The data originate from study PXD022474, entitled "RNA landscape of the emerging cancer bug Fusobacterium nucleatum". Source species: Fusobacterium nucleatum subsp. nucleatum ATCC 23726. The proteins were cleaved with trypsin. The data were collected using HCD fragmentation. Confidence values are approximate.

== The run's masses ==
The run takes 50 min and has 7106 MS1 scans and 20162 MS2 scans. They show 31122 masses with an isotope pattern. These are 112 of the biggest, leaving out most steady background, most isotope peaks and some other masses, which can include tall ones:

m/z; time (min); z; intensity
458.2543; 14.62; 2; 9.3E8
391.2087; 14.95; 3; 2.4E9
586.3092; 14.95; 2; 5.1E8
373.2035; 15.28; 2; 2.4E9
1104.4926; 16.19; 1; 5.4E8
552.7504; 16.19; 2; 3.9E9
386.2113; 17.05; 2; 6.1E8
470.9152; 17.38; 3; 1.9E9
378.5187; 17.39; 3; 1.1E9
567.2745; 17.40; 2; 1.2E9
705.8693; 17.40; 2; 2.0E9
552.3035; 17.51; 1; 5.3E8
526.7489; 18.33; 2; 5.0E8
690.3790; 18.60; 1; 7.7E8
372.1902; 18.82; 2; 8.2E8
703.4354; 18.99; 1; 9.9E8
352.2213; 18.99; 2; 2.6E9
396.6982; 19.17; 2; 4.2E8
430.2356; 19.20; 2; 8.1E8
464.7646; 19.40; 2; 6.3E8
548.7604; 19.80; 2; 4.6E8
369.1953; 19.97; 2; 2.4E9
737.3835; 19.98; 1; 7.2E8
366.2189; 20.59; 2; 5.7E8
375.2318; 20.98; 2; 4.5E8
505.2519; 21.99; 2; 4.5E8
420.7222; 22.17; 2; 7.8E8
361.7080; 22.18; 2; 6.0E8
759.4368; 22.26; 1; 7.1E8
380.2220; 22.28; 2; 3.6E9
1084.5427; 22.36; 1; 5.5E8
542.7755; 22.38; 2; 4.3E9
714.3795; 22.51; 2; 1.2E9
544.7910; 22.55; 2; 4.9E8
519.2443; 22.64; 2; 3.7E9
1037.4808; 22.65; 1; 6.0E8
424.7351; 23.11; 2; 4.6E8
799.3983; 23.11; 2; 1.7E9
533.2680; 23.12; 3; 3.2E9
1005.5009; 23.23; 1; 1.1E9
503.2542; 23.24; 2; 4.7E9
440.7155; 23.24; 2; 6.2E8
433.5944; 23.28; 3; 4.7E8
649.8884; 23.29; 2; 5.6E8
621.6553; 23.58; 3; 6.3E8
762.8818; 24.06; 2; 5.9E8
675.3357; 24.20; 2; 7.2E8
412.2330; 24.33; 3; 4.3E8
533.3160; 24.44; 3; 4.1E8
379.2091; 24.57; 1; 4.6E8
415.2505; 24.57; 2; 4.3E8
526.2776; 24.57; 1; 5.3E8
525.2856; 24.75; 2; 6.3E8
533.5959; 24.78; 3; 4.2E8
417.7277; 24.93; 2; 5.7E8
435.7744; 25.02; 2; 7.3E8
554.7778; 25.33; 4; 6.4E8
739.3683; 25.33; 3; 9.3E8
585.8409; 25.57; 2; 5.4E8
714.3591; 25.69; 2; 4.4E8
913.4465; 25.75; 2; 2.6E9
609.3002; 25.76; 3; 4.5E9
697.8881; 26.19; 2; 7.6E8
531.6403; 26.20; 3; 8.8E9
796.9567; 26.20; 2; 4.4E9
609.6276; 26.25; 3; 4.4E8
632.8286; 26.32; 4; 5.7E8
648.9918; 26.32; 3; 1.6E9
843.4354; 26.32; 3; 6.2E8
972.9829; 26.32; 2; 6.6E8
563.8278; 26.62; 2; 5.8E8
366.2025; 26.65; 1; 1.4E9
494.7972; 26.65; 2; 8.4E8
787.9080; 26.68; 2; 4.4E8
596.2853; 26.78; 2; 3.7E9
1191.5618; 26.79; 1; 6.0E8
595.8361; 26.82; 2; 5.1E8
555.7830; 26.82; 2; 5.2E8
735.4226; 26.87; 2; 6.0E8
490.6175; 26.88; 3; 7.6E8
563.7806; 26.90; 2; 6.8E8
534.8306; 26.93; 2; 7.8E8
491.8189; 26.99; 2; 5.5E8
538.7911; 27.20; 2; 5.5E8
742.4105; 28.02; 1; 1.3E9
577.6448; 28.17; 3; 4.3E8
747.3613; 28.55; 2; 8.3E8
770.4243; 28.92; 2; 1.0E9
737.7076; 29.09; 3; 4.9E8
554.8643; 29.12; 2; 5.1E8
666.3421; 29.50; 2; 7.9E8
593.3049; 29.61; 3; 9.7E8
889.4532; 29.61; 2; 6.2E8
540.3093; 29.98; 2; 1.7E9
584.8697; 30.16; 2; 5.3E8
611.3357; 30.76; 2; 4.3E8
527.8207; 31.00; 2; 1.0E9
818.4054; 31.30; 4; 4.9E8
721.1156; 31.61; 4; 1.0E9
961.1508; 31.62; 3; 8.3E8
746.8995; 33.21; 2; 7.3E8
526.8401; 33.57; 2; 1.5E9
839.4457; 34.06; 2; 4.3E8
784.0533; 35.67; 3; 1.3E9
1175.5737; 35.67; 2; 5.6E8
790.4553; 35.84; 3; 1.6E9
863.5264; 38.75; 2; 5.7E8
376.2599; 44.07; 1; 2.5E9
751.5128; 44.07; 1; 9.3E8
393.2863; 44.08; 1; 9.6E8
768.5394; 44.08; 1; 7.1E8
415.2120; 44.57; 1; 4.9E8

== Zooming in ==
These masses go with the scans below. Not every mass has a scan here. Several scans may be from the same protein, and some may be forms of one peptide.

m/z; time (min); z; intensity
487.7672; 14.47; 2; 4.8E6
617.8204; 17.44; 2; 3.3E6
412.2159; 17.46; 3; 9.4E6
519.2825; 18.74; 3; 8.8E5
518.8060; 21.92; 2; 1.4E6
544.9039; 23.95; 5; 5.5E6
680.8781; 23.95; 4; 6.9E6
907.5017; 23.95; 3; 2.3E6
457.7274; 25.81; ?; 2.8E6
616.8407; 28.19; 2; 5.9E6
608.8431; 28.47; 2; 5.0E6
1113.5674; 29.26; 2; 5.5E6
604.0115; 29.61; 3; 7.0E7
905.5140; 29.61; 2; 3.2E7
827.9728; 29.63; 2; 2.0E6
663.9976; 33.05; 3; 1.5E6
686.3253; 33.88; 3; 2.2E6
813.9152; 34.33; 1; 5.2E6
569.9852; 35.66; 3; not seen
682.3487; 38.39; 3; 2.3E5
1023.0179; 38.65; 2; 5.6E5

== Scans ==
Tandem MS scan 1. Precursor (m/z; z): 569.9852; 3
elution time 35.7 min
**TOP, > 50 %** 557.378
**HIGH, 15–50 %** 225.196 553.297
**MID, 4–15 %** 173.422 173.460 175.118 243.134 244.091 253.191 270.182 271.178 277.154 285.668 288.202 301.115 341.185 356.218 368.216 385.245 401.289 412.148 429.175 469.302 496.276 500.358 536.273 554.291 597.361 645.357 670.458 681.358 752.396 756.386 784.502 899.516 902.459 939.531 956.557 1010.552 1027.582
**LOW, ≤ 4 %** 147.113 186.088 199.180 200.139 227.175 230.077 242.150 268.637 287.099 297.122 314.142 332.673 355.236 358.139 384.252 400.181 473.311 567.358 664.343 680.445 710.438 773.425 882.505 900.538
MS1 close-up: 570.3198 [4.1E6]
Annotation: [(175.12, "y(1)"), (186.09, "int. QG"), (199.18, "int. LL-28"), (225.20, "a(2)"), (227.18, "int. LL"), (230.08, "int. DN"), (244.09, "int. DQ"), (253.19, "b(2)"), (270.18, "int. IGV"), (271.18, "y(2)-17"), (287.10, "int. GDN"), (288.20, "y(2)"), (301.12, "int. DQG"), (368.22, "b(3)"), (400.18, "int. GDNI"), (401.29, "y(3)"), (429.18, "int. DQGQ"), (496.28, "b(4)"), (500.36, "y(4)"), (536.27, "b(5)-17"), (553.30, "b(5)"), (557.38, "y(5)"), (670.46, "y(6)"), (681.36, "b(6)"), (752.40, "b(7)"), (784.50, "y(7)"), (882.51, "y(8)-17"), (899.52, "y(8)"), (939.53, "y(9)-17"), (956.56, "y(9)"), (1010.55, "y(10)-17"), (1027.58, "y(10)")]
Candidate: [+26.0157]-LLDQGQAGDNIGVLLR 0.85

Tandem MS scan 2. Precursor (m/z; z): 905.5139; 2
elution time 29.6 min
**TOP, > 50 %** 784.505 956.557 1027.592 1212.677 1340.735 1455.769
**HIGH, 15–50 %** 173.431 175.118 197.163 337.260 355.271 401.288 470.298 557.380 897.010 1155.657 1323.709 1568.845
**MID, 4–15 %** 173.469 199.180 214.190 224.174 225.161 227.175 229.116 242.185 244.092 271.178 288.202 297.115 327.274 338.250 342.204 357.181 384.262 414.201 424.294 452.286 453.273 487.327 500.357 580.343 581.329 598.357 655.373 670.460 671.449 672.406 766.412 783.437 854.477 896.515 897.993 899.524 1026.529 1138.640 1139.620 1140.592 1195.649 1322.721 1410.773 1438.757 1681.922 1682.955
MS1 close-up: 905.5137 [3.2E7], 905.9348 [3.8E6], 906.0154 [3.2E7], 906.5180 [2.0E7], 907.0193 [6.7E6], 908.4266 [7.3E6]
Against scan 1, the neutral mass is about 102.08 Da heavier. Recurring here: scan 1's y(3), y(4), y(5), y(6), y(7), y(8), y(9) and y(10). Shifted by that mass: that scan's b(2) to 355.27 (b(3) here), b(3) to 470.30 (b(4) here), b(4) to 598.36 (b(5) here), b(5) to 655.37 (b(6) here), b(6) to 783.44 (b(7) here).
Annotation: [(175.12, "y(1)"), (199.18, "int. LL-28"), (214.19, "a(2)"), (224.17, "b(2)-18"), (225.16, "b(2)-17"), (227.18, "int. LL"), (242.19, "b(2)"), (244.09, "int. DQ"), (271.18, "y(2)-17"), (288.20, "y(2)"), (327.27, "a(3)"), (337.26, "b(3)-18"), (338.25, "b(3)-17"), (342.20, "int. LLD"), (355.27, "b(3)"), (384.26, "y(3)-17"), (401.29, "y(3)"), (414.20, "int. LDQG"), (452.29, "b(4)-18"), (453.27, "b(4)-17"), (470.30, "b(4)"), (500.36, "y(4)"), (557.38, "y(5)"), (580.34, "b(5)-18"), (581.33, "b(5)-17"), (598.36, "b(5)"), (655.37, "b(6)"), (670.46, "y(6)"), (766.41, "b(7)-17"), (783.44, "b(7)"), (784.51, "y(7)"), (854.48, "b(8)"), (896.52, "parent-18^2+"), (897.01, "parent-17^2+"), (899.52, "y(8)"), (956.56, "y(9)"), (1026.53, "b(10)"), (1027.59, "y(10)"), (1138.64, "y(11)-17"), (1155.66, "y(11)"), (1195.65, "y(12)-17"), (1212.68, "y(12)"), (1322.72, "y(13)-18"), (1323.71, "y(13)-17"), (1340.74, "y(13)"), (1455.77, "y(14)"), (1568.85, "y(15)"), (1681.92, "y(16)")]
Candidate: KLLDQGQAGDNIGVLLR 0.99

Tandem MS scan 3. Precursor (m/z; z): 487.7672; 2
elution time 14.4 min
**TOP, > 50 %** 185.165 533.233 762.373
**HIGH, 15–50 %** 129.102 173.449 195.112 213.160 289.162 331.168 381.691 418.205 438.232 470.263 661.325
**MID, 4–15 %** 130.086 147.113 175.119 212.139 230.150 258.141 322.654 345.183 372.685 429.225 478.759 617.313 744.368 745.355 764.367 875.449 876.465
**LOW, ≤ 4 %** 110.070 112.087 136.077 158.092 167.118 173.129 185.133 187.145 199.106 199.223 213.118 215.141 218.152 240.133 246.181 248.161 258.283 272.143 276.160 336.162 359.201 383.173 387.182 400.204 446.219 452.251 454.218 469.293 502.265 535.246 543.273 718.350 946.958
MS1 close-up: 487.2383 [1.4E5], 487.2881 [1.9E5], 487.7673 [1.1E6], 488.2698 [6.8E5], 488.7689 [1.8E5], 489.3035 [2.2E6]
Annotation: [(112.09, "Imm-R-17"), (158.09, "y(1)-17"), (175.12, "y(1)"), (185.17, "a(2)"), (187.15, "int. LT-28"), (212.14, "int. TK-18"), (213.16, "b(2)"), (215.14, "int. LT"), (230.15, "int. TK"), (289.16, "y(3)"), (322.65, "y(6)-17^2+"), (331.17, "y(6)^2+"), (372.69, "y(7)-18^2+"), (381.69, "y(7)^2+"), (418.21, "y(4)"), (429.23, "y(8)-18^2+"), (438.23, "y(8)^2+"), (478.76, "parent-18^2+"), (533.23, "y(5)"), (661.33, "y(6)"), (744.37, "y(7)-18"), (745.36, "y(7)-17"), (762.37, "y(7)"), (875.45, "y(8)")]
Candidate: VLTKDEGGR 0.99

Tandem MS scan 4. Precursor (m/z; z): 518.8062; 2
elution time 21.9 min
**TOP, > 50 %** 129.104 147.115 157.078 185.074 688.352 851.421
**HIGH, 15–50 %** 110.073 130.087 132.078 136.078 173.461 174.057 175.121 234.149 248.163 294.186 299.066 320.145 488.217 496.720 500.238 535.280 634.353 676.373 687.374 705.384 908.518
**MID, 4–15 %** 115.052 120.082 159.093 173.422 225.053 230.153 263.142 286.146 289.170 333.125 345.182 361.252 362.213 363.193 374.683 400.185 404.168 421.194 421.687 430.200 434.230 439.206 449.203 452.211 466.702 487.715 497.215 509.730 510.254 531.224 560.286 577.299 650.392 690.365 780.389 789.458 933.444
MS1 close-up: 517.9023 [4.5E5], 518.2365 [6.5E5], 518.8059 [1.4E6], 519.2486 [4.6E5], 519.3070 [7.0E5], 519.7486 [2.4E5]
Annotation: [(129.10, "y(1)-18"), (130.09, "y(1)-17"), (136.08, "Imm-Y"), (147.12, "y(1)"), (230.15, "y(2)-18"), (248.16, "y(2)"), (361.25, "y(3)"), (577.30, "b(5)"), (676.37, "b(6)"), (789.46, "b(7)"), (908.52, "y(8)")]
Candidate: KGEVYVLTK 0.99

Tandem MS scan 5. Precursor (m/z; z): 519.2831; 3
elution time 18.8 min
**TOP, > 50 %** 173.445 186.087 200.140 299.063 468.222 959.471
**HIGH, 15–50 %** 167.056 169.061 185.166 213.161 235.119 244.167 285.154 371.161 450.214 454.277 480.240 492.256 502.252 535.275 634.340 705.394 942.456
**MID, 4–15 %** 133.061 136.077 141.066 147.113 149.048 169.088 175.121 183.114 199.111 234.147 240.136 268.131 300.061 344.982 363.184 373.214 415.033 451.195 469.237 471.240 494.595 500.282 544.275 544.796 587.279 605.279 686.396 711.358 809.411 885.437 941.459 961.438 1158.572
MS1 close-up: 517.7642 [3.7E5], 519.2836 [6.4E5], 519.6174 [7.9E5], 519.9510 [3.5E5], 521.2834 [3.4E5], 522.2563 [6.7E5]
Annotation: [(133.06, "y(1)"), (169.06, "b(2)-17"), (185.17, "int. VL-28"), (186.09, "b(2)"), (200.14, "int. AK"), (213.16, "int. VL"), (235.12, "int. HP"), (268.13, "b(3)-17"), (285.15, "b(3)"), (371.16, "y(3)"), (450.21, "y(4)-18"), (451.20, "y(4)-17"), (468.22, "y(4)"), (471.24, "y(9)-18^2+"), (480.24, "y(9)^2+"), (492.26, "int. PGSIH"), (535.28, "y(10)-18^2+"), (544.28, "y(10)^2+"), (587.28, "y(5)-18"), (605.28, "y(5)"), (941.46, "y(9)-18"), (942.46, "y(9)-17"), (959.47, "y(9)")]
Candidate: GQVLAKPGSIHPHTN 0.99

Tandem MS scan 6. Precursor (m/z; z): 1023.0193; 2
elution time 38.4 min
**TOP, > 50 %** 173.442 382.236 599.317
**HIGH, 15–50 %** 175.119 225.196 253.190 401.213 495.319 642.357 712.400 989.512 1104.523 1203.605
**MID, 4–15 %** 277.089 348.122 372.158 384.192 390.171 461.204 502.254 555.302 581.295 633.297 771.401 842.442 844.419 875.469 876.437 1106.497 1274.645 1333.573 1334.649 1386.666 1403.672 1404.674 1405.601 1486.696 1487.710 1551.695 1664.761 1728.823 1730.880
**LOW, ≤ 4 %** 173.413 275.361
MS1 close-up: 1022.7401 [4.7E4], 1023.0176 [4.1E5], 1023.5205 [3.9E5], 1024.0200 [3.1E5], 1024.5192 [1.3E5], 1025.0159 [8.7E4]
Annotation: [(175.12, "y(1)"), (225.20, "a(2)"), (253.19, "b(2)"), (348.12, "int. M[+15.9949]EA"), (372.16, "int. ELM[+15.9949]-18"), (382.24, "b(3)"), (384.19, "y(3)-17"), (390.17, "int. ELM[+15.9949]"), (401.21, "y(3)"), (461.20, "int. LM[+15.9949]EA"), (495.32, "b(4)"), (502.25, "y(4)"), (581.30, "y(5)-18"), (599.32, "y(5)"), (642.36, "b(5)"), (712.40, "y(6)"), (771.40, "b(6)"), (842.44, "b(7)"), (875.47, "y(7)"), (989.51, "y(8)"), (1104.52, "y(9)"), (1203.61, "y(10)"), (1274.65, "y(11)"), (1386.67, "y(12)-17"), (1403.67, "y(12)"), (1404.67, "y(12) 13C")]
Candidate: [+26.0157]-ILELM[+15.9949]EAVDNYIPTPER 0.90

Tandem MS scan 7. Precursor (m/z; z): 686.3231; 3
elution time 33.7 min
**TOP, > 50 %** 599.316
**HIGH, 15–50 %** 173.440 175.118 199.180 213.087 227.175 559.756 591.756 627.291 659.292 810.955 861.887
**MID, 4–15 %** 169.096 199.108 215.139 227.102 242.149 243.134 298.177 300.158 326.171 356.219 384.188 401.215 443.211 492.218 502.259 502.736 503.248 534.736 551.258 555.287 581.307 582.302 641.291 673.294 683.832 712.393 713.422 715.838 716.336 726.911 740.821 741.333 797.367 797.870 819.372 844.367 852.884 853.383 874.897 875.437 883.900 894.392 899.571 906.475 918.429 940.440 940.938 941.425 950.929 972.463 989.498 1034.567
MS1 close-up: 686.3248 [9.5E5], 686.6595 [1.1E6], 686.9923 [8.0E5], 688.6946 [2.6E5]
Against scan 6, this peptide measures about 11.92 Da heavier. The peaks in common include that scan's y(1), y(3), y(4), y(5), y(6) and y(8).
Annotation: [(175.12, "y(1)"), (199.18, "a(2)"), (227.18, "b(2)"), (300.16, "y(5)^2+"), (356.22, "b(3)"), (384.19, "y(3)-17"), (401.22, "y(3)"), (502.26, "y(4)"), (581.31, "y(5)-18"), (599.32, "y(5)"), (712.39, "y(6)"), (972.46, "y(8)-17"), (989.50, "y(8)")]
Candidate: ILELM[+15.9949]EAVDNYIPTPER and a calcium ion in place of two protons (+37.947 Da), position not fixed by the fragments 0.90

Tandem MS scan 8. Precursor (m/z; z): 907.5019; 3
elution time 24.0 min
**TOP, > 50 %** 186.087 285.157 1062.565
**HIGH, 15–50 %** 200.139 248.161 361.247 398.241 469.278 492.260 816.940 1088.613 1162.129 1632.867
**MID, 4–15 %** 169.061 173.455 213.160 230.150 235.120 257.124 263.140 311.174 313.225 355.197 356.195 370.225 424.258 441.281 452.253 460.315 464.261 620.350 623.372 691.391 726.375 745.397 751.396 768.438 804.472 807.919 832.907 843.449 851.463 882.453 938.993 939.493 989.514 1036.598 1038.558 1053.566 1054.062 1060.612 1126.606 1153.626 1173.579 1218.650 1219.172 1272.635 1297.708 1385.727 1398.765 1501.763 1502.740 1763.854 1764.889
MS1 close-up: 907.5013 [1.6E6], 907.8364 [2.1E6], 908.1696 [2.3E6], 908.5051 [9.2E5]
Compared with scan 5, this peptide measures about 1164.66 Da heavier. The peaks in common include scan 5's b(2) and b(3). Moved by the same mass, divided by the ion's charge: scan 5's y(1) to 1297.71 (y(11) here), y(4) to 1632.87 (y(14) here), y(9)^2+ to 1062.57 (y(19)^2+ here), y(10)^2+ to 1126.61 (y(20)^2+ here).
Annotation: [(169.06, "b(2)-17"), (186.09, "b(2)"), (200.14, "int. AK"), (213.16, "int. VL"), (230.15, "y(2)-18"), (235.12, "int. HP"), (248.16, "y(2)"), (263.14, "int. VY"), (285.16, "b(3)"), (313.23, "int. LAK"), (355.20, "int. PGSI"), (361.25, "y(3)"), (398.24, "b(4)"), (441.28, "a(5)"), (452.25, "b(5)-17"), (460.32, "y(4)"), (469.28, "b(5)"), (492.26, "int. PGSIH"), (623.37, "y(5)"), (816.94, "y(14)^2+"), (1036.60, "y(9)"), (1053.57, "y(19)-18^2+"), (1054.06, "y(19)-17^2+"), (1062.57, "y(19)^2+"), (1088.61, "b(11)"), (1126.61, "y(20)^2+"), (1153.63, "y(21)-17^2+"), (1162.13, "y(21)^2+"), (1218.65, "y(22)^2+"), (1297.71, "y(11)"), (1398.77, "y(12)"), (1632.87, "y(14)")]
Candidate: GQVLAKPGSIHPHTNFKGEVYVLTK 0.99

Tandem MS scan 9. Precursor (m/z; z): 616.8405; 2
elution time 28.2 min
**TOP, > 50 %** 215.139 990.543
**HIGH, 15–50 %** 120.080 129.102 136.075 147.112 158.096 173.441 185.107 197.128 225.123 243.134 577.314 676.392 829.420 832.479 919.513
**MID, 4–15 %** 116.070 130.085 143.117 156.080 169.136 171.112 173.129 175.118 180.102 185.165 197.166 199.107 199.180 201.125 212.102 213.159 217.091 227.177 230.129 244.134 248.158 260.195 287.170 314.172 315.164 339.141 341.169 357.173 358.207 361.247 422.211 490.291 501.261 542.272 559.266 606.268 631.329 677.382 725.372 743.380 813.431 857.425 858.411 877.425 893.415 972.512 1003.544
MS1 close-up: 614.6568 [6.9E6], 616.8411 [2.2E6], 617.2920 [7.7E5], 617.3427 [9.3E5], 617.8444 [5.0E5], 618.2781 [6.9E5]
Annotation: [(116.07, "a(1)"), (129.10, "y(1)-18"), (130.09, "y(1)-17"), (143.12, "int. VA-28"), (147.11, "y(1)"), (171.11, "int. VA"), (215.14, "a(2)"), (225.12, "b(2)-18"), (243.13, "b(2)"), (248.16, "y(2)"), (314.17, "b(3)"), (361.25, "y(3)"), (490.29, "y(4)"), (577.31, "y(5)"), (676.39, "y(6)"), (725.37, "b(8)-18"), (743.38, "b(8)"), (832.48, "y(8)"), (919.51, "y(9)"), (990.54, "y(10)")]
Candidate: [+42.0106]-TVASGVVSEITK 0.80

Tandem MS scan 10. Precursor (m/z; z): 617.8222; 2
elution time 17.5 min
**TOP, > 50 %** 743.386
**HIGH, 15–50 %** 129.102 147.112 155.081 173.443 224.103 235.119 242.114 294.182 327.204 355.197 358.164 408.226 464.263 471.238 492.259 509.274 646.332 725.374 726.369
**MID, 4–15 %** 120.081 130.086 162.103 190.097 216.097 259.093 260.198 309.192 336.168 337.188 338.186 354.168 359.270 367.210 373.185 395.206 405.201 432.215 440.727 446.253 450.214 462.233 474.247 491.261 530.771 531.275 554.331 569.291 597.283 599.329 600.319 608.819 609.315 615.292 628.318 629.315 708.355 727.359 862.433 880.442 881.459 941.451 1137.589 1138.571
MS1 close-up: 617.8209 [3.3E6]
Annotation: [(120.08, "Imm-F"), (129.10, "y(1)-18"), (130.09, "y(1)-17"), (147.11, "y(1)"), (155.08, "b(2)"), (216.10, "int. TN"), (224.10, "b(3)-18"), (235.12, "int. HP"), (242.11, "b(3)"), (294.18, "y(2)"), (327.20, "a(4)"), (336.17, "int. PHT"), (337.19, "b(4)-18"), (355.20, "b(4)"), (395.21, "int. GSIH"), (405.20, "b(8)-18^2+"), (408.23, "y(3)"), (432.22, "y(7)-17^2+"), (440.73, "y(7)^2+"), (450.21, "int. PHTN"), (462.23, "b(9)-18^2+"), (464.26, "a(5)"), (471.24, "b(9)^2+"), (474.25, "b(5)-18"), (491.26, "y(4)-18"), (492.26, "b(5)"), (509.27, "y(4)"), (569.29, "y(10)^2+"), (597.28, "int. PHTNF"), (608.82, "parent-18^2+"), (609.32, "parent-17^2+"), (628.32, "y(5)-18"), (629.32, "y(5)-17"), (646.33, "y(5)"), (708.36, "b(7)-18"), (725.37, "y(6)-18"), (726.37, "b(7)"), (743.39, "y(6)"), (862.43, "y(7)-18"), (880.44, "y(7)"), (941.45, "b(9)"), (1137.59, "y(10)")]
Candidate: PGSIHPHTNFK 0.99

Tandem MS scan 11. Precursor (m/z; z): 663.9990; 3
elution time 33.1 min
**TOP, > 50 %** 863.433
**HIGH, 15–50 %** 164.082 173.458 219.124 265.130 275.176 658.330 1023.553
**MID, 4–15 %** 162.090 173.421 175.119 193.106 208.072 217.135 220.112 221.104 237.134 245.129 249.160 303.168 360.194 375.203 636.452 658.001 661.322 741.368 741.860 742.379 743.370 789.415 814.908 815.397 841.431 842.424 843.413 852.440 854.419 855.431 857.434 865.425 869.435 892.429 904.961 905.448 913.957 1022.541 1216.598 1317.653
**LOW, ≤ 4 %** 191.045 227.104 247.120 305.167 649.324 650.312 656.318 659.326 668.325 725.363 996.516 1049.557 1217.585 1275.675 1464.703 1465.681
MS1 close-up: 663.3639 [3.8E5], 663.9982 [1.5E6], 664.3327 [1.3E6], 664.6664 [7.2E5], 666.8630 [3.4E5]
Annotation: [(164.08, "b(1)"), (175.12, "y(1)"), (217.14, "int. PF-28"), (237.13, "a(2)"), (245.13, "int. PF"), (247.12, "b(2)-18"), (265.13, "b(2)"), (305.17, "y(2)-17"), (656.32, "b(5)"), (658.00, "parent-18^3+"), (658.33, "parent-17^3+"), (659.33, "y(10)-17^2+"), (741.37, "y(11)^2+"), (814.91, "y(12)^2+"), (854.42, "y(13)-18^2+"), (857.43, "y(6)"), (863.43, "y(13)^2+"), (904.96, "y(14)-18^2+"), (905.45, "y(14)-17^2+"), (913.96, "y(14)^2+"), (996.52, "y(7)-17"), (1216.60, "y(9)-17"), (1317.65, "y(10)-17"), (1464.70, "y(11)-17")]
Candidate: [+26.0157]-HTPFFTGYRPQFYFR 0.85

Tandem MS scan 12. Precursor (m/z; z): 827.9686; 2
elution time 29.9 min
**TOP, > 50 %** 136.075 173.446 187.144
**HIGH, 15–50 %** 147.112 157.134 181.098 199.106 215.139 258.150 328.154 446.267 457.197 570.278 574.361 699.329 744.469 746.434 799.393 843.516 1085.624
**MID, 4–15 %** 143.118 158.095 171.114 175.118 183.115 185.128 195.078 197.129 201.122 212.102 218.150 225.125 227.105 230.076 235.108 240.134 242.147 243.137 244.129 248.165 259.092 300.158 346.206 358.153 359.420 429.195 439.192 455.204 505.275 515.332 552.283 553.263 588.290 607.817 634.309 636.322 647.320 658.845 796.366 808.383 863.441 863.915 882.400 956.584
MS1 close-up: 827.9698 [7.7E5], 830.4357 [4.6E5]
Annotation: [(147.11, "y(1)"), (171.11, "a(2)"), (181.10, "b(2)-18"), (199.11, "b(2)"), (248.17, "y(2)"), (300.16, "a(3)"), (328.15, "b(3)"), (439.19, "b(4)-18"), (446.27, "y(4)"), (457.20, "b(4)"), (552.28, "b(5)-18"), (570.28, "b(5)"), (574.36, "y(5)"), (699.33, "b(6)"), (744.47, "y(7)"), (843.52, "y(8)")]
Candidate: [+42.0106]-VGEEIEIVGIKPTTK 0.90

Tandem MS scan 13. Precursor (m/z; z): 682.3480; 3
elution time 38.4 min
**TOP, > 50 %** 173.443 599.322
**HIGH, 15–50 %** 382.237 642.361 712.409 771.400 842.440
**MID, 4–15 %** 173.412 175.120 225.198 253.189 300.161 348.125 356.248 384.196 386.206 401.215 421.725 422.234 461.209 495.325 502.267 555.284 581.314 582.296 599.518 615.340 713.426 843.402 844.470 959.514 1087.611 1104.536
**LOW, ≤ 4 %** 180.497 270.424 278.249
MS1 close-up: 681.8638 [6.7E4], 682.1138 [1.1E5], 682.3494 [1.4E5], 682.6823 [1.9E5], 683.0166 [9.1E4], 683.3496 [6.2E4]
Same neutral mass as scan 6, at another charge and at about the same time. The peaks in common include that scan's b(6), b(7), y(1), y(3), y(4), y(5), y(6) and y(9).
Annotation: [(175.12, "y(1)"), (225.20, "a(2)"), (253.19, "b(2)"), (300.16, "y(5)^2+"), (348.13, "int. M[+15.9949]EA"), (382.24, "b(3)"), (384.20, "y(3)-17"), (401.22, "y(3)"), (461.21, "int. LM[+15.9949]EA"), (495.33, "b(4)"), (502.27, "y(4)"), (581.31, "y(5)-18"), (582.30, "y(5)-17"), (599.32, "y(5)"), (642.36, "b(5)"), (712.41, "y(6)"), (771.40, "b(6)"), (842.44, "b(7)"), (1104.54, "y(9)")]
Candidate: [+26.0157]-ILELM[+15.9949]EAVDNYIPTPER 0.90

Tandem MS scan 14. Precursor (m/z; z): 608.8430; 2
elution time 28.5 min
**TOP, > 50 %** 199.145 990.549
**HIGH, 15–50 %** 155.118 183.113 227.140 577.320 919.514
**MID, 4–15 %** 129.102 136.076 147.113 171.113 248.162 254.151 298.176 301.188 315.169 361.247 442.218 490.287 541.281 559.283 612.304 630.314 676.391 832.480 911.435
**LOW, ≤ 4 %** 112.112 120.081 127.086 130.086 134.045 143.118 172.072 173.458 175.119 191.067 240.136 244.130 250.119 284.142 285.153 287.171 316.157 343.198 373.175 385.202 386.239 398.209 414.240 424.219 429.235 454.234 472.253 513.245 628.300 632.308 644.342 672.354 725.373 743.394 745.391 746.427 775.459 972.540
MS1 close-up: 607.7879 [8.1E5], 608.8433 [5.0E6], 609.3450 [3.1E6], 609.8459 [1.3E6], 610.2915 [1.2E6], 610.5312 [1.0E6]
Annotation: [(129.10, "y(1)-18"), (130.09, "y(1)-17"), (143.12, "int. VA-28"), (147.11, "y(1)"), (171.11, "int. VA"), (199.15, "a(2)"), (227.14, "b(2)"), (244.13, "int. SGV"), (248.16, "y(2)"), (298.18, "b(3)"), (315.17, "int. VASG"), (343.20, "int. SGVV"), (361.25, "y(3)"), (424.22, "b(5)-18"), (429.24, "int. VSEI"), (490.29, "y(4)"), (577.32, "y(5)"), (676.39, "y(6)"), (775.46, "y(7)"), (832.48, "y(8)"), (919.51, "y(9)"), (972.54, "y(10)-18"), (990.55, "y(10)")]
Candidate: [+26.0157]-TVASGVVSEITK 0.65

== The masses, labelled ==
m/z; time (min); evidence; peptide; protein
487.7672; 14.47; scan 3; VLTKDEGGR; tuf
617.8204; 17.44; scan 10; PGSIHPHTNFK; tuf
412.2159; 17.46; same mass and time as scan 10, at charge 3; PGSIHPHTNFK; tuf
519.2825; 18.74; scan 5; GQVLAKPGSIHPHTN; tuf
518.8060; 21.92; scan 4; KGEVYVLTK; tuf
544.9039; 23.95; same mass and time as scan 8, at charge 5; GQVLAKPGSIHPHTNFKGEVYVLTK; tuf
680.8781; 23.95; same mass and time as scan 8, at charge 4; GQVLAKPGSIHPHTNFKGEVYVLTK; tuf
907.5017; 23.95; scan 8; GQVLAKPGSIHPHTNFKGEVYVLTK; tuf
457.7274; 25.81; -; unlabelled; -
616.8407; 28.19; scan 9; [+42.0106]-TVASGVVSEITK (uncertain); tuf, if the peptide is right
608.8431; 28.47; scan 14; [+26.0157]-TVASGVVSEITK (uncertain); tuf, if the peptide is right
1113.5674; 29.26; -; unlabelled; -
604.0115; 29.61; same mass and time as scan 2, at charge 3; KLLDQGQAGDNIGVLLR; tuf
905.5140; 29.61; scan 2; KLLDQGQAGDNIGVLLR; tuf
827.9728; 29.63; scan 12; [+42.0106]-VGEEIEIVGIKPTTK; tuf
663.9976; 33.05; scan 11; [+26.0157]-HTPFFTGYRPQFYFR; tuf
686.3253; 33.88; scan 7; ILELM[+15.9949]EAVDNYIPTPER plus a calcium ion in place of two protons (+37.947 Da), site not determined; tuf
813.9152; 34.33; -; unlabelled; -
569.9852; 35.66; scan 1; [+26.0157]-LLDQGQAGDNIGVLLR; tuf
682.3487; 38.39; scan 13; [+26.0157]-ILELM[+15.9949]EAVDNYIPTPER; tuf
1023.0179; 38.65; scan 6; [+26.0157]-ILELM[+15.9949]EAVDNYIPTPER; tuf

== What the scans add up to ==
- Scans 1, 2, 3, 4, 5, 6, 7, 8, 10, 11, 12 and 13: 10 peptides of Elongation factor Tu (tuf, Q8R603). These scans cover residues 189-205, 239-253, 264-280 and 290-334 of its 394 residues. Scans 9 and 14 may belong here too.